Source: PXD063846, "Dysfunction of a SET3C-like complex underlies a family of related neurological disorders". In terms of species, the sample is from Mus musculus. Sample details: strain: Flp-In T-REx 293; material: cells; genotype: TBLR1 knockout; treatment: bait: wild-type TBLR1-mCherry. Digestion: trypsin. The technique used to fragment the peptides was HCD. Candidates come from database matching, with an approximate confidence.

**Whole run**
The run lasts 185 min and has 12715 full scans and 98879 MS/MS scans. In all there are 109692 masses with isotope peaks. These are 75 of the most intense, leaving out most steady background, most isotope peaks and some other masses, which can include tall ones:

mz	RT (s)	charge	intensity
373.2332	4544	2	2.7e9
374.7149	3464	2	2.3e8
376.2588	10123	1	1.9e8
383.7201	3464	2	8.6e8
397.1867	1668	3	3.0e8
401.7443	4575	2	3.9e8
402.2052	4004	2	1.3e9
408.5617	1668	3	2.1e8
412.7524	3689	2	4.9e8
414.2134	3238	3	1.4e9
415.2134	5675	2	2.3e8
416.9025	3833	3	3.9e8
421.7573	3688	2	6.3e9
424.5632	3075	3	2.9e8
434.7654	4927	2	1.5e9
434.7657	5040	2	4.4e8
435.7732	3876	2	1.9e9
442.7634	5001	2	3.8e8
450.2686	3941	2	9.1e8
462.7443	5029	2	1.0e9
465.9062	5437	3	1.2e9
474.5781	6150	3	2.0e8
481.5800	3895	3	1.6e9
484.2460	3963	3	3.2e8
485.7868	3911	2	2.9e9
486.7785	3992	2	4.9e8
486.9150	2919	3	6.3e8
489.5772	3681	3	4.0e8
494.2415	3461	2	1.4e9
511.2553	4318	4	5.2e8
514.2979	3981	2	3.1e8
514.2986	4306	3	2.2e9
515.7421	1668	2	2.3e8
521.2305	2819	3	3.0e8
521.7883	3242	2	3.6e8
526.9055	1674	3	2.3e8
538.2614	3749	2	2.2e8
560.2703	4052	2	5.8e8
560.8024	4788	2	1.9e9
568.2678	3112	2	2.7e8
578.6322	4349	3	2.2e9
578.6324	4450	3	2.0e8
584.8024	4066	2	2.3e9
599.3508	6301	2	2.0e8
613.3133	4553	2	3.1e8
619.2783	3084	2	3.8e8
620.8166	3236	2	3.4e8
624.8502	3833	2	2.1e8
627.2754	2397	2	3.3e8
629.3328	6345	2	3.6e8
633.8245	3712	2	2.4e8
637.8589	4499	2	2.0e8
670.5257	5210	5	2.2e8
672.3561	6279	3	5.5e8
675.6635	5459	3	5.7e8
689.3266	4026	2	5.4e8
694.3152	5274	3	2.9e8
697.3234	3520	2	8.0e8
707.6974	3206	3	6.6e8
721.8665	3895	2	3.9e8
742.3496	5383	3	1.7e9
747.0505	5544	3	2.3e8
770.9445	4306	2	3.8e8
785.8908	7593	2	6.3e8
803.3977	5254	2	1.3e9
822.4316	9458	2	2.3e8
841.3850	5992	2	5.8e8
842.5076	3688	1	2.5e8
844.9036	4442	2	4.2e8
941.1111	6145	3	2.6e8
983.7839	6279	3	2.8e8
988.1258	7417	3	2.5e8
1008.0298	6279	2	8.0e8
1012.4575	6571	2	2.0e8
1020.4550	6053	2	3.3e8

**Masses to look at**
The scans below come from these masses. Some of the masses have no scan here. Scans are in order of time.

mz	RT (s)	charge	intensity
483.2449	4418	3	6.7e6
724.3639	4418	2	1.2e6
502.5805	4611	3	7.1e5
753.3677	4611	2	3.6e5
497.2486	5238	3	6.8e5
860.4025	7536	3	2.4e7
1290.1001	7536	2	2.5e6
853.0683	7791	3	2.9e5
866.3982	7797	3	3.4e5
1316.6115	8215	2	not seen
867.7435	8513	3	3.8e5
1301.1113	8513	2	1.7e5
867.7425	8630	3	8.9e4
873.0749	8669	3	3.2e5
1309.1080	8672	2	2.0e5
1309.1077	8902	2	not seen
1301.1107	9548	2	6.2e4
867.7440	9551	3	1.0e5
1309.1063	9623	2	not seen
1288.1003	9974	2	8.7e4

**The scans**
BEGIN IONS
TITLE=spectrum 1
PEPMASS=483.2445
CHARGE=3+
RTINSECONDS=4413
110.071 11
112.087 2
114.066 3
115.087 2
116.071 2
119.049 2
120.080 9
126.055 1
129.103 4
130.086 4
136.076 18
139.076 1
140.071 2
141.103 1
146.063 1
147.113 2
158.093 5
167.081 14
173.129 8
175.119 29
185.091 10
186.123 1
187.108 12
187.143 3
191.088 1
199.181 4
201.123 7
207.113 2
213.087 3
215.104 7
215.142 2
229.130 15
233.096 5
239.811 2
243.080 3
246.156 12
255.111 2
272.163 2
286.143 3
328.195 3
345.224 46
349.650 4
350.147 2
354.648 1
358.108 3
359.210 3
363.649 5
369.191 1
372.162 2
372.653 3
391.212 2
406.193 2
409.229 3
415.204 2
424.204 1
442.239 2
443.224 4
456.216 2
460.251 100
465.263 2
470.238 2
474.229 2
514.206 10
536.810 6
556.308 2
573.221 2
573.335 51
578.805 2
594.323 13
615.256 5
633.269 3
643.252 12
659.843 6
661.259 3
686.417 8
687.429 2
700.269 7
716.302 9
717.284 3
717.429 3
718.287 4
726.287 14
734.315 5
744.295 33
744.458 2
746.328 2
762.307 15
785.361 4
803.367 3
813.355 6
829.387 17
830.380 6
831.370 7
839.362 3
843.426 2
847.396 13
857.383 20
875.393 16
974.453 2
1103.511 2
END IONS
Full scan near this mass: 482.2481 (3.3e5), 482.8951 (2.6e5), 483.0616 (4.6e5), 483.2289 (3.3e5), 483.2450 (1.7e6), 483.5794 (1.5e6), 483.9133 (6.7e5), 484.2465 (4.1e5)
Identified fragments:
175.119 y1
246.156 y2
345.224 y3
460.251 y4
573.335 y5
686.417 y6
536.810 y9(2+)
594.323 y10(2+)
659.843 y11(2+)
661.259 b5
762.307 b6
875.393 b7
1103.511 b9
158.093 y1-NH3
229.130 y2-NH3
328.195 y3-NH3
442.239 y4-H2O
443.224 y4-NH3
556.308 y5-NH3
243.080 b2-H2O
358.108 b3-H2O
514.206 b4-H2O
643.252 b5-H2O
744.295 b6-H2O
372.653 b6-H2O(2+)
857.383 b7-H2O
233.096 a2
633.269 a5
734.315 a6
847.396 a7
187.108 internal DV-CO
215.104 internal DV
112.087 imm(R-NH3)
Peptide candidates:
#1 EMDRETLIDVAR [near certain]

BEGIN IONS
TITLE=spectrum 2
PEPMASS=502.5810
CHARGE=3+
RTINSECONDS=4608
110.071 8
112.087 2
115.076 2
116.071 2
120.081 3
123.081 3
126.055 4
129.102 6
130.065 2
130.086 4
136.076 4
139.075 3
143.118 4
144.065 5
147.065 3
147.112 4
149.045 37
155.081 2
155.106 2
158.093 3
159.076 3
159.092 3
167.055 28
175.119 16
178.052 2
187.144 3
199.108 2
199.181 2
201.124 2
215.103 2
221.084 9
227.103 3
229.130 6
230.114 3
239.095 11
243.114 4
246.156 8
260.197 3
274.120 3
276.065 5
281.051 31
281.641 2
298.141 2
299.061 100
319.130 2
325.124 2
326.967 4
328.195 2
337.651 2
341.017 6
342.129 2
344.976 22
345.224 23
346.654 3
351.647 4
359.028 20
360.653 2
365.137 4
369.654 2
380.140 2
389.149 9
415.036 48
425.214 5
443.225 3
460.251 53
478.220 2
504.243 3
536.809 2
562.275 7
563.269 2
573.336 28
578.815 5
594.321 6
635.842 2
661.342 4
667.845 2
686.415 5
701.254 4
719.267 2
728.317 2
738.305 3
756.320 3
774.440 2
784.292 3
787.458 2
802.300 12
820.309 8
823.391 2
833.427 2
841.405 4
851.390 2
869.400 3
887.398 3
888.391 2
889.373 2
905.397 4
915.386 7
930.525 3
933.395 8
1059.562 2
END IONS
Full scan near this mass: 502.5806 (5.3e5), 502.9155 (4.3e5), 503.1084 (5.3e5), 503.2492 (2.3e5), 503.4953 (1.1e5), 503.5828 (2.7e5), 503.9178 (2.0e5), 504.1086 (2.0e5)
Against scan 1, this peptide measures about 58.01 Da heavier. Recurring here: that scan's y1, y2, y3, y4, y5, y6, y9(2+) and y10(2+). Shifted by that mass: scan 1's b5 to 719.267, b6 to 820.309, b7 to 933.395.
Identified fragments:
175.119 y1
246.156 y2
345.224 y3
460.251 y4
573.336 y5
686.415 y6
787.458 y7
536.809 y9(2+)
594.321 y10(2+)
667.845 y11(2+)
719.267 b5
820.309 b6
933.395 b7
158.093 y1-NH3
229.130 y2-NH3
328.195 y3-NH3
443.225 y4-NH3
635.842 y11-CH4SO(2+)
701.254 b5-H2O
756.320 b6-CH4SO
802.300 b6-H2O
869.400 b7-CH4SO
915.386 b7-H2O
144.065 a1
905.397 a7
112.087 imm(R-NH3)
Peptide candidates:
#1 (+42.01)-EM(+15.99)DRETLIDVAR [very likely]

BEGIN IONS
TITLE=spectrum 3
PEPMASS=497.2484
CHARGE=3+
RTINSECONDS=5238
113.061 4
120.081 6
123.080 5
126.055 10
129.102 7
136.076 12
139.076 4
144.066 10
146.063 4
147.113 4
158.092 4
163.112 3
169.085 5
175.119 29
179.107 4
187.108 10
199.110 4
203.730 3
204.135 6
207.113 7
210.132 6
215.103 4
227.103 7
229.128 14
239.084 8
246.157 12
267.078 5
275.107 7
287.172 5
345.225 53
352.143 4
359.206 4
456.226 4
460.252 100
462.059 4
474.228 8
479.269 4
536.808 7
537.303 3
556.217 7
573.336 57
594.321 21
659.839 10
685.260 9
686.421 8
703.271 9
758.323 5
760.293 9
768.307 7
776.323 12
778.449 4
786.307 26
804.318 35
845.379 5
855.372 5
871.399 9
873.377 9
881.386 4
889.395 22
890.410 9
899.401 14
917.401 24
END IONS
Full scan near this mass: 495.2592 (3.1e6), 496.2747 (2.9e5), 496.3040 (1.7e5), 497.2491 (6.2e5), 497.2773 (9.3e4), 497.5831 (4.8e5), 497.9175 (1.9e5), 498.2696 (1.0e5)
Compared with scan 2, the neutral mass is about 16.00 Da lighter. The peaks in common include scan 2's y1, y2, y3, y4, y5, y6, y9(2+) and y10(2+). Moved by the same mass, divided by the ion's charge: scan 2's b5 to 703.271, b6 to 804.318, b7 to 917.401, y11(2+) to 659.839.
Identified fragments:
175.119 y1
246.157 y2
345.225 y3
460.252 y4
573.336 y5
287.172 y5(2+)
686.421 y6
536.808 y9(2+)
594.321 y10(2+)
659.839 y11(2+)
703.271 b5
352.143 b5(2+)
804.318 b6
917.401 b7
158.092 y1-NH3
229.128 y2-NH3
556.217 b4-H2O
685.260 b5-H2O
786.307 b6-H2O
899.401 b7-H2O
144.066 a1
275.107 a2
776.323 a6
187.108 internal DV-CO
215.103 internal DV
Peptide candidates:
#1 (+42.01)-EMDRETLIDVAR [very likely]

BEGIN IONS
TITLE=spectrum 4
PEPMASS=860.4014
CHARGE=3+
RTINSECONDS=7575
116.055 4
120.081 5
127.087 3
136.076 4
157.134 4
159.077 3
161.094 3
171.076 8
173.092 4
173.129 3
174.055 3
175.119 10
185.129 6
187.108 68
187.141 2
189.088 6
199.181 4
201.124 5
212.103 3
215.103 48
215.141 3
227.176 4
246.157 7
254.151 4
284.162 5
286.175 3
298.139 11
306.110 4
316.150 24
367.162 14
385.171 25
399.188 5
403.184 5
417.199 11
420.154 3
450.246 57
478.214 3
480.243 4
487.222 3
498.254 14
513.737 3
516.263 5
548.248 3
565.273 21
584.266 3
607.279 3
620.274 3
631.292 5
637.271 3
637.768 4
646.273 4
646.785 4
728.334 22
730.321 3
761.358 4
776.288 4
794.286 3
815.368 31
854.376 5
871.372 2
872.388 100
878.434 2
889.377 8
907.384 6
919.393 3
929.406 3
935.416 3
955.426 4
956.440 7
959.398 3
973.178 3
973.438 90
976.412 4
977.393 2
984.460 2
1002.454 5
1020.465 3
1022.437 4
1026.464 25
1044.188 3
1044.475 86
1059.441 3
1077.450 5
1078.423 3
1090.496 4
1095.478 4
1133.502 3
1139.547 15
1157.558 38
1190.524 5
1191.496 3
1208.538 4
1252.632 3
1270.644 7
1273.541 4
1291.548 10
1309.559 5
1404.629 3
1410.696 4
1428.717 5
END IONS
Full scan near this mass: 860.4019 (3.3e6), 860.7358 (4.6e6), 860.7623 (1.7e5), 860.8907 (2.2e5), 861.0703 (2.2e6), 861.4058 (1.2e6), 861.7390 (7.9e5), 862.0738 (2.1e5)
Identified fragments:
175.119 y1
246.157 y2
450.246 y4
565.273 y5
728.334 y6
815.368 y7
872.388 y8
973.438 y9
487.222 y9(2+)
1044.475 y10
1157.558 y11
1270.644 y12
1428.717 y14
215.103 b2
316.150 b3
403.184 b4
516.263 b5
631.292 b6
935.416 b8
1022.437 b9
1309.559 b12
548.248 y5-NH3
399.188 y7-H2O(2+)
854.376 y8-H2O
955.426 y9-H2O
478.214 y9-H2O(2+)
1026.464 y10-H2O
513.737 y10-H2O(2+)
1139.547 y11-H2O
1252.632 y12-H2O
1410.696 y14-H2O
298.139 b3-H2O
385.171 b4-H2O
498.254 b5-H2O
1291.548 b12-H2O
1404.629 b13-H2O
187.108 a2
157.134 internal LA-CO
159.077 internal GT
161.094 internal TS-CO
171.076 internal TS-H2O
173.092 internal AT
173.129 internal VT-CO
185.129 internal LA
189.088 internal TS
199.181 internal LL-CO
201.124 internal VT
215.141 internal TL
227.176 internal LL
286.175 internal LAT
306.110 internal DW(+3.99)
417.199 internal TSLD
420.154 internal DW(+3.99)N
120.081 imm(F)
136.076 imm(Y)
Peptide candidates:
#1 DVTSLDW(+3.99)NSEGTLLATGSYDGFAR [very likely]

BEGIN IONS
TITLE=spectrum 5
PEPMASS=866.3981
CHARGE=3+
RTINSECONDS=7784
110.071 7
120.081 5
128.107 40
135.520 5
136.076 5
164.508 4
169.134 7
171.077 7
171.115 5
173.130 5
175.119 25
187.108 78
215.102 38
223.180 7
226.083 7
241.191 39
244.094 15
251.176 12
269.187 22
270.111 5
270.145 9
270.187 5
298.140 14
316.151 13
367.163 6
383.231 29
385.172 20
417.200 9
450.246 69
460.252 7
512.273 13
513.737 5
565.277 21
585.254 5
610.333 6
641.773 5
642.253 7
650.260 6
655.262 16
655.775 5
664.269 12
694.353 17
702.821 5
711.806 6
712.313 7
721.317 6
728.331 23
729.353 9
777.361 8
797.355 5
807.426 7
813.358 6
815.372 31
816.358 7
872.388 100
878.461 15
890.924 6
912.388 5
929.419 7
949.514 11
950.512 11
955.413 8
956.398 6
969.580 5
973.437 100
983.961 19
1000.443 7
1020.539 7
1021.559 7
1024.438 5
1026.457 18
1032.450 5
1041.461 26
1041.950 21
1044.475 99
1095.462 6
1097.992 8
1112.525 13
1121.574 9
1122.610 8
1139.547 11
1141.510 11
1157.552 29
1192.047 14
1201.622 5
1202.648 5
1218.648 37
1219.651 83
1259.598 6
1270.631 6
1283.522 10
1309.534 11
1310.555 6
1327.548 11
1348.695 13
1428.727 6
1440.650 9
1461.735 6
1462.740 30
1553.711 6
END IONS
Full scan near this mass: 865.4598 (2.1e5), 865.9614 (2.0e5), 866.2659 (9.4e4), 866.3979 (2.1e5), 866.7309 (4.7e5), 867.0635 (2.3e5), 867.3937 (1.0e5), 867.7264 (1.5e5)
Relative to scan 4, the neutral mass is about 17.99 Da heavier. The peaks in common include scan 4's y6, y7, y8, y9, y10, y11, y12 and y14. Shifted by that mass: that scan's b12 to 1327.548.
Identified fragments:
175.119 y1
450.246 y4
565.277 y5
728.331 y6
815.372 y7
872.388 y8
973.437 y9
1044.475 y10
1157.552 y11
1270.631 y12
1428.727 y14
890.924 y17(2+)
983.961 y18(2+)
1041.461 y19(2+)
1097.992 y20(2+)
1141.510 y21(2+)
1192.047 y22(2+)
215.102 b2
316.151 b3
1327.548 b12
1440.650 b13
1553.711 b14
797.355 y7-H2O
955.413 y9-H2O
956.398 y9-NH3
1026.457 y10-H2O
513.737 y10-H2O(2+)
1139.547 y11-H2O
1032.450 y19-H2O(2+)
298.140 b3-H2O
385.172 b4-H2O
1000.443 b9-H2O
1309.534 b12-H2O
187.108 a2
417.200 internal TSLD
120.081 imm(F)
136.076 imm(Y)
Peptide candidates:
#1 DVTSLDWNSEGTLLATGSYDGFAR with a sodium ion in place of a proton (+21.982 Da); the site is not settled [very likely]

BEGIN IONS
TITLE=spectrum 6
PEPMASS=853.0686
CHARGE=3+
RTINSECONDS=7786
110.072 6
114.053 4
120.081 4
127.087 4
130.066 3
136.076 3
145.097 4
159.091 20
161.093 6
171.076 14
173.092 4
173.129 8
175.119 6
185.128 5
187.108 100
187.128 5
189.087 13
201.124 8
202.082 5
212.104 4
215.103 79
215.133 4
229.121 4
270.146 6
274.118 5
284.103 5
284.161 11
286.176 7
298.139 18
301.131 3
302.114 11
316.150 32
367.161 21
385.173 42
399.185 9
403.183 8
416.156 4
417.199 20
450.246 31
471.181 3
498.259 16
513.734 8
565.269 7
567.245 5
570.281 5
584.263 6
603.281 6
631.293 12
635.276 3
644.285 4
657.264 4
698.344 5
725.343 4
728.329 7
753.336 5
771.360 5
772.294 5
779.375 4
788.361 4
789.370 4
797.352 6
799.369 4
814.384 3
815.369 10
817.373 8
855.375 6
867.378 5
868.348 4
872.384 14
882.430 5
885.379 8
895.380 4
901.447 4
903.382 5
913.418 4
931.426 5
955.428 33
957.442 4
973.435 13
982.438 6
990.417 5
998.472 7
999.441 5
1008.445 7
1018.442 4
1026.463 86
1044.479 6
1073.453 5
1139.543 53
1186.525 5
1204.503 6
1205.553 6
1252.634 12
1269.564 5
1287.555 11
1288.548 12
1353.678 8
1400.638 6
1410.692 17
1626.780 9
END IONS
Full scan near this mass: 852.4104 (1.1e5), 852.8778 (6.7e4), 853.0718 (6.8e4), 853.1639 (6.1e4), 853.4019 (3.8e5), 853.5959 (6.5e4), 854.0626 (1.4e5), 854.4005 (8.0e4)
Identified fragments: none made
Peptide candidates: not identified

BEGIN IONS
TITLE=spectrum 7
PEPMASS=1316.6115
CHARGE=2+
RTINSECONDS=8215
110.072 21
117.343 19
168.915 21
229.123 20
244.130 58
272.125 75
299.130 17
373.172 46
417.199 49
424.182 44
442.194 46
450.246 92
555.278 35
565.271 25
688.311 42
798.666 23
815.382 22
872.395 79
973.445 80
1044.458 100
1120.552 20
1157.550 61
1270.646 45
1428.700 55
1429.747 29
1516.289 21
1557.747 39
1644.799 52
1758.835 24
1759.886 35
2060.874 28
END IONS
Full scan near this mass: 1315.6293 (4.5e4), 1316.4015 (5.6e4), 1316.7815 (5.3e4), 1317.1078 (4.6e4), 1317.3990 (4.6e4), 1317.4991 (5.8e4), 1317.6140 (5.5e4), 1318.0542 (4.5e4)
Relative to scan 5, this peptide measures about 35.04 Da heavier. Recurring here: scan 5's y5, y7, y8, y9, y10, y11, y12 and y14.
Identified fragments:
450.246 y4
565.271 y5
815.382 y7
872.395 y8
973.445 y9
1044.458 y10
1157.550 y11
1270.646 y12
1428.700 y14
1557.747 y15
1644.799 y16
1758.835 y17
272.125 b2
373.172 b3
688.311 b6
442.194 b4-H2O
555.278 b5-H2O
244.130 a2
417.199 internal TSLD
Peptide candidates:
#1 (+57.02)-DVTSLDWNSEGTLLATGSYDGFAR [likely]

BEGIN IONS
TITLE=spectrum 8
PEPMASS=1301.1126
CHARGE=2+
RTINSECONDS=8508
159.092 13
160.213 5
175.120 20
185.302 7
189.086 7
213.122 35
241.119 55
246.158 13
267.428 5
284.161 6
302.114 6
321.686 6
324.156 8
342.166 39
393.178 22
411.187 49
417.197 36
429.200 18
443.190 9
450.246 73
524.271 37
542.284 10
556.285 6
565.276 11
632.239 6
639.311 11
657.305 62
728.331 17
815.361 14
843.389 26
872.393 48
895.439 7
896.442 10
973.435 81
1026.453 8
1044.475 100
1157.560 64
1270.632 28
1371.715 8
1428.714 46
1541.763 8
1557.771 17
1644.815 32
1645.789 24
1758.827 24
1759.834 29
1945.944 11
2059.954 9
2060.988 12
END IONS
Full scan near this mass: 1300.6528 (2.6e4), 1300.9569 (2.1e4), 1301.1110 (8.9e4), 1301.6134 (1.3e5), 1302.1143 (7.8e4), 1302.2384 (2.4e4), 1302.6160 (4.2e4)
Compared with scan 5, this peptide measures about 4.04 Da heavier. Recurring here: scan 5's y5, y6, y7, y8, y9, y11, y12 and y14. Moved by the same mass: that scan's b14 to 1557.771.
Identified fragments:
175.120 y1
246.158 y2
450.246 y4
565.276 y5
728.331 y6
815.361 y7
872.393 y8
973.435 y9
1157.560 y11
1270.632 y12
1371.715 y13
1428.714 y14
1644.815 y16
1758.827 y17
2059.954 y19
241.119 b2
342.166 b3
429.200 b4
542.284 b5
657.305 b6
843.389 b7
1044.475 b9
1557.771 b14
324.156 b3-H2O
411.187 b4-H2O
524.271 b5-H2O
639.311 b6-H2O
1026.453 b9-H2O
213.122 a2
189.086 internal TS
302.114 internal DW
417.197 internal TSLD
159.092 imm(W)
1759.834 y17 isotope
Peptide candidates:
#1 (+26.02)-DVTSLDWNSEGTLLATGSYDGFAR [very likely]

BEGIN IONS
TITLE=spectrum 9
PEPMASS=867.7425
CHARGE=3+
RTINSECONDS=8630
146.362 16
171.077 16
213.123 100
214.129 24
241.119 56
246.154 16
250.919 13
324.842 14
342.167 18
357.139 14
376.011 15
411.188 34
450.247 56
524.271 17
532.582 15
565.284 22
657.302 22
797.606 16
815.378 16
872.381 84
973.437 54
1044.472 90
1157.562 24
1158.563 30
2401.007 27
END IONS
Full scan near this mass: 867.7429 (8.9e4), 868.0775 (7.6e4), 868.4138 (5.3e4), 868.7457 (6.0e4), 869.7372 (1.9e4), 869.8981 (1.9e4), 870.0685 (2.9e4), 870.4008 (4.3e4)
Identified fragments:
246.154 y2
450.247 y4
565.284 y5
815.378 y7
872.381 y8
973.437 y9
1157.562 y11
241.119 b2
342.167 b3
657.302 b6
1044.472 b9
411.188 b4-H2O
524.271 b5-H2O
213.123 a2
214.129 a2 isotope
1158.563 y11 isotope
Peptide candidates:
#1 (+26.02)-DVTSLDWNSEGTLLATGSYDGFAR [toss-up]

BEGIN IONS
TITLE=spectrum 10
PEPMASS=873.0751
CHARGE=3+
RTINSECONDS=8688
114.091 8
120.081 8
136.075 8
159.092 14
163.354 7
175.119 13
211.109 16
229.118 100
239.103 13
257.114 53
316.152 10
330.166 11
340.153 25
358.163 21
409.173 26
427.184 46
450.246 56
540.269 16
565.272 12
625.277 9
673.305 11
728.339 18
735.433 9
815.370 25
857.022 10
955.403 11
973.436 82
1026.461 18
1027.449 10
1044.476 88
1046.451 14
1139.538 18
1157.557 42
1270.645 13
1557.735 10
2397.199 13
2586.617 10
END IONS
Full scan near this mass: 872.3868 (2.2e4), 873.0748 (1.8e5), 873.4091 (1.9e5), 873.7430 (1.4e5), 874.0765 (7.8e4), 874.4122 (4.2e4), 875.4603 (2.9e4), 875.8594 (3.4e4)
Against scan 8, this peptide measures about 15.99 Da heavier. Shared peaks include that scan's y1, y4, y5, y6, y7, y11 and y12. Shifted by that mass: scan 8's b2 to 257.114, b3 to 358.163, b6 to 673.305.
Identified fragments:
175.119 y1
450.246 y4
565.272 y5
728.339 y6
815.370 y7
1044.476 y10
1157.557 y11
1270.645 y12
257.114 b2
358.163 b3
673.305 b6
973.436 b8
1026.461 y10-H2O
1027.449 y10-NH3
1139.538 y11-H2O
239.103 b2-H2O
340.153 b3-H2O
427.184 b4-H2O
540.269 b5-H2O
229.118 a2
330.166 a3
316.152 internal SLD
409.173 internal TGSY
120.081 imm(F)
136.075 imm(Y)
159.092 imm(W)
Peptide candidates:
#1 (+42.01)-DVTSLDWNSEGTLLATGSYDGFAR [very likely]

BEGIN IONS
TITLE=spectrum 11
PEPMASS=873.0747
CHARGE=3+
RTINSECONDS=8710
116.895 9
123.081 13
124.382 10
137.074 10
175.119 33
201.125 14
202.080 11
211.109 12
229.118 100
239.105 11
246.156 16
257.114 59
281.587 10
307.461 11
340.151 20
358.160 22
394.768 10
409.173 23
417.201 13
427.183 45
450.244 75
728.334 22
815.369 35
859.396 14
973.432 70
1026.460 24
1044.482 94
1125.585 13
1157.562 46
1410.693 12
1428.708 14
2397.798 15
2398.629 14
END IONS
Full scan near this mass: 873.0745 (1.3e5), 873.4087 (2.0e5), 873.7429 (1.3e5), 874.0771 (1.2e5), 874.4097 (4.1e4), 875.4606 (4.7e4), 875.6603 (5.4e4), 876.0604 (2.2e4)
Same precursor as scan 10 and at about the same time. Shared peaks include that scan's b3, b8, y1, y4, y6, y7, y10 and y11.
Identified fragments:
175.119 y1
246.156 y2
450.244 y4
728.334 y6
815.369 y7
1044.482 y10
1157.562 y11
1428.708 y14
257.114 b2
358.160 b3
859.396 b7
973.432 b8
1026.460 y10-H2O
1410.693 y14-H2O
239.105 b2-H2O
340.151 b3-H2O
427.183 b4-H2O
229.118 a2
201.125 internal VT
202.080 internal NS
409.173 internal TGSY
417.201 internal TSLD
Peptide candidates:
#1 (+42.01)-DVTSLDWNSEGTLLATGSYDGFAR [very likely]

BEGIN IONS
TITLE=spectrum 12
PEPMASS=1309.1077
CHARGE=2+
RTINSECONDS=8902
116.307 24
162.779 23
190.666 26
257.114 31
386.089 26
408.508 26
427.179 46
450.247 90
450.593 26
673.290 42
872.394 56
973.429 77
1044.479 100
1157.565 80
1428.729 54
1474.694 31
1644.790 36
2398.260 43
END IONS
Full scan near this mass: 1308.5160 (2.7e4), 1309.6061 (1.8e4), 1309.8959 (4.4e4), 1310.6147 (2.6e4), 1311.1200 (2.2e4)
Identified fragments:
450.247 y4
872.394 y8
1044.479 y10
1157.565 y11
1428.729 y14
257.114 b2
973.429 b8
1644.790 b15
427.179 b4-H2O
Peptide candidates:
#1 (+42.01)-DVTSLDWNSEGTLLATGSYDGFAR [long shot]

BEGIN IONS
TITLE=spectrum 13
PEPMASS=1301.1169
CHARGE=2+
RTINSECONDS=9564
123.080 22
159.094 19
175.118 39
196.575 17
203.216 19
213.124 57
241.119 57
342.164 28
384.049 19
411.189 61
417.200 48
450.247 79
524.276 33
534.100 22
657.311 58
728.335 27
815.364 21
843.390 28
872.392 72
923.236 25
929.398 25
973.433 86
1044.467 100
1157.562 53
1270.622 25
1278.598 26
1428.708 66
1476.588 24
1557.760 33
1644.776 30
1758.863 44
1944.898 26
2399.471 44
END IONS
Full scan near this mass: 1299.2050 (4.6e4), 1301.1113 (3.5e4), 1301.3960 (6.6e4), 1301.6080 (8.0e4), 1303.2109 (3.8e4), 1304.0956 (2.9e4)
The same precursor as scan 8, but 18 min later. The peaks in common include scan 8's y6, y7, y8, y9, y11, y12, y14 and y17.
Identified fragments:
175.118 y1
450.247 y4
728.335 y6
815.364 y7
872.392 y8
973.433 y9
1157.562 y11
1270.622 y12
1428.708 y14
1644.776 y16
1758.863 y17
1944.898 y18
241.119 b2
342.164 b3
657.311 b6
843.390 b7
1044.467 b9
1557.760 b14
411.189 b4-H2O
524.276 b5-H2O
213.124 a2
417.200 internal TSLD
159.094 imm(W)
Peptide candidates:
#1 (+26.02)-DVTSLDWNSEGTLLATGSYDGFAR [very likely]

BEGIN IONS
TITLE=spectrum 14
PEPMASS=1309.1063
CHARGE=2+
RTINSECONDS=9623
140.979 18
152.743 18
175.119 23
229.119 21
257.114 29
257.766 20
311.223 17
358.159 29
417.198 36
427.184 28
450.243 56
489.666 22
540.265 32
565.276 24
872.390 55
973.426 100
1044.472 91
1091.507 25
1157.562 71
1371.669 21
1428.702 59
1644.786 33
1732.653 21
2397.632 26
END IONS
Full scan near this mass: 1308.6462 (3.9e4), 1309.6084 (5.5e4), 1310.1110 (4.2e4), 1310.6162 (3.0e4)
Same neutral mass as scan 11, in a different charge state, but 15 min later. Shared peaks include that scan's b2, b3, b8, y1, y4, y10, y11 and y14.
Identified fragments:
175.119 y1
450.243 y4
565.276 y5
872.390 y8
1044.472 y10
1157.562 y11
1371.669 y13
1428.702 y14
257.114 b2
358.159 b3
973.426 b8
1644.786 b15
427.184 b4-H2O
540.265 b5-H2O
229.119 a2
417.198 internal TSLD
Peptide candidates:
#1 (+42.01)-DVTSLDWNSEGTLLATGSYDGFAR [likely]

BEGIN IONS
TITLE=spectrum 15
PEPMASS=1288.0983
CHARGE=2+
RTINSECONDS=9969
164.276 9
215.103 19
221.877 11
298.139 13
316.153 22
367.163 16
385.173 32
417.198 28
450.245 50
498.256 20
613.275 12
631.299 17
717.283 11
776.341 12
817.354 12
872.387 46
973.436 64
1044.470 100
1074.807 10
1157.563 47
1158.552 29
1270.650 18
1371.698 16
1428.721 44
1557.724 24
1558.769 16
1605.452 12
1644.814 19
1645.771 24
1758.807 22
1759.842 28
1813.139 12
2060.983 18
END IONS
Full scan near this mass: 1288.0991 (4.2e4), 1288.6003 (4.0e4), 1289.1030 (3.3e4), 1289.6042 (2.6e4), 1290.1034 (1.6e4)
Relative to scan 4, this peptide measures about 4.00 Da lighter. The peaks in common include scan 4's b6, y4, y8, y9, y10, y11, y12 and y14.
Identified fragments:
450.245 y4
872.387 y8
973.436 y9
1044.470 y10
1157.563 y11
1270.650 y12
1371.698 y13
1428.721 y14
1557.724 y15
1644.814 y16
1758.807 y17
215.103 b2
316.153 b3
631.299 b6
298.139 b3-H2O
385.173 b4-H2O
498.256 b5-H2O
613.275 b6-H2O
417.198 internal TSLD
Peptide candidates:
#1 DVTSLDWNSEGTLLATGSYDGFAR [near certain]

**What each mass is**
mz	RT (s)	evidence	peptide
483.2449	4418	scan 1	EMDRETLIDVAR
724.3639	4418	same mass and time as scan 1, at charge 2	EMDRETLIDVAR
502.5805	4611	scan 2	(+42.01)-EM(+15.99)DRETLIDVAR
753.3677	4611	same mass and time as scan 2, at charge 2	(+42.01)-EM(+15.99)DRETLIDVAR
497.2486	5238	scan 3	(+42.01)-EMDRETLIDVAR
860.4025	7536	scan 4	DVTSLDW(+3.99)NSEGTLLATGSYDGFAR
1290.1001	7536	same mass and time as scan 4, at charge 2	DVTSLDW(+3.99)NSEGTLLATGSYDGFAR
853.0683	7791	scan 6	unknown
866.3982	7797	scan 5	DVTSLDWNSEGTLLATGSYDGFAR with a sodium ion in place of a proton (+21.982 Da); the site is not settled
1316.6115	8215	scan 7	(+57.02)-DVTSLDWNSEGTLLATGSYDGFAR (uncertain)
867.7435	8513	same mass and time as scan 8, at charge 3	(+26.02)-DVTSLDWNSEGTLLATGSYDGFAR
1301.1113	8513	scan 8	(+26.02)-DVTSLDWNSEGTLLATGSYDGFAR
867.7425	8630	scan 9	(+26.02)-DVTSLDWNSEGTLLATGSYDGFAR (only a guess)
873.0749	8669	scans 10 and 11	(+42.01)-DVTSLDWNSEGTLLATGSYDGFAR
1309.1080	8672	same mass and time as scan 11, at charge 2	(+42.01)-DVTSLDWNSEGTLLATGSYDGFAR
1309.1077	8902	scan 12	(+42.01)-DVTSLDWNSEGTLLATGSYDGFAR (only a guess)
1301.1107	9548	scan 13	(+26.02)-DVTSLDWNSEGTLLATGSYDGFAR
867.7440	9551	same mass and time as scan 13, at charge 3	(+26.02)-DVTSLDWNSEGTLLATGSYDGFAR
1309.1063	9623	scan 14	(+42.01)-DVTSLDWNSEGTLLATGSYDGFAR (uncertain)
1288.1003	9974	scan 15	DVTSLDWNSEGTLLATGSYDGFAR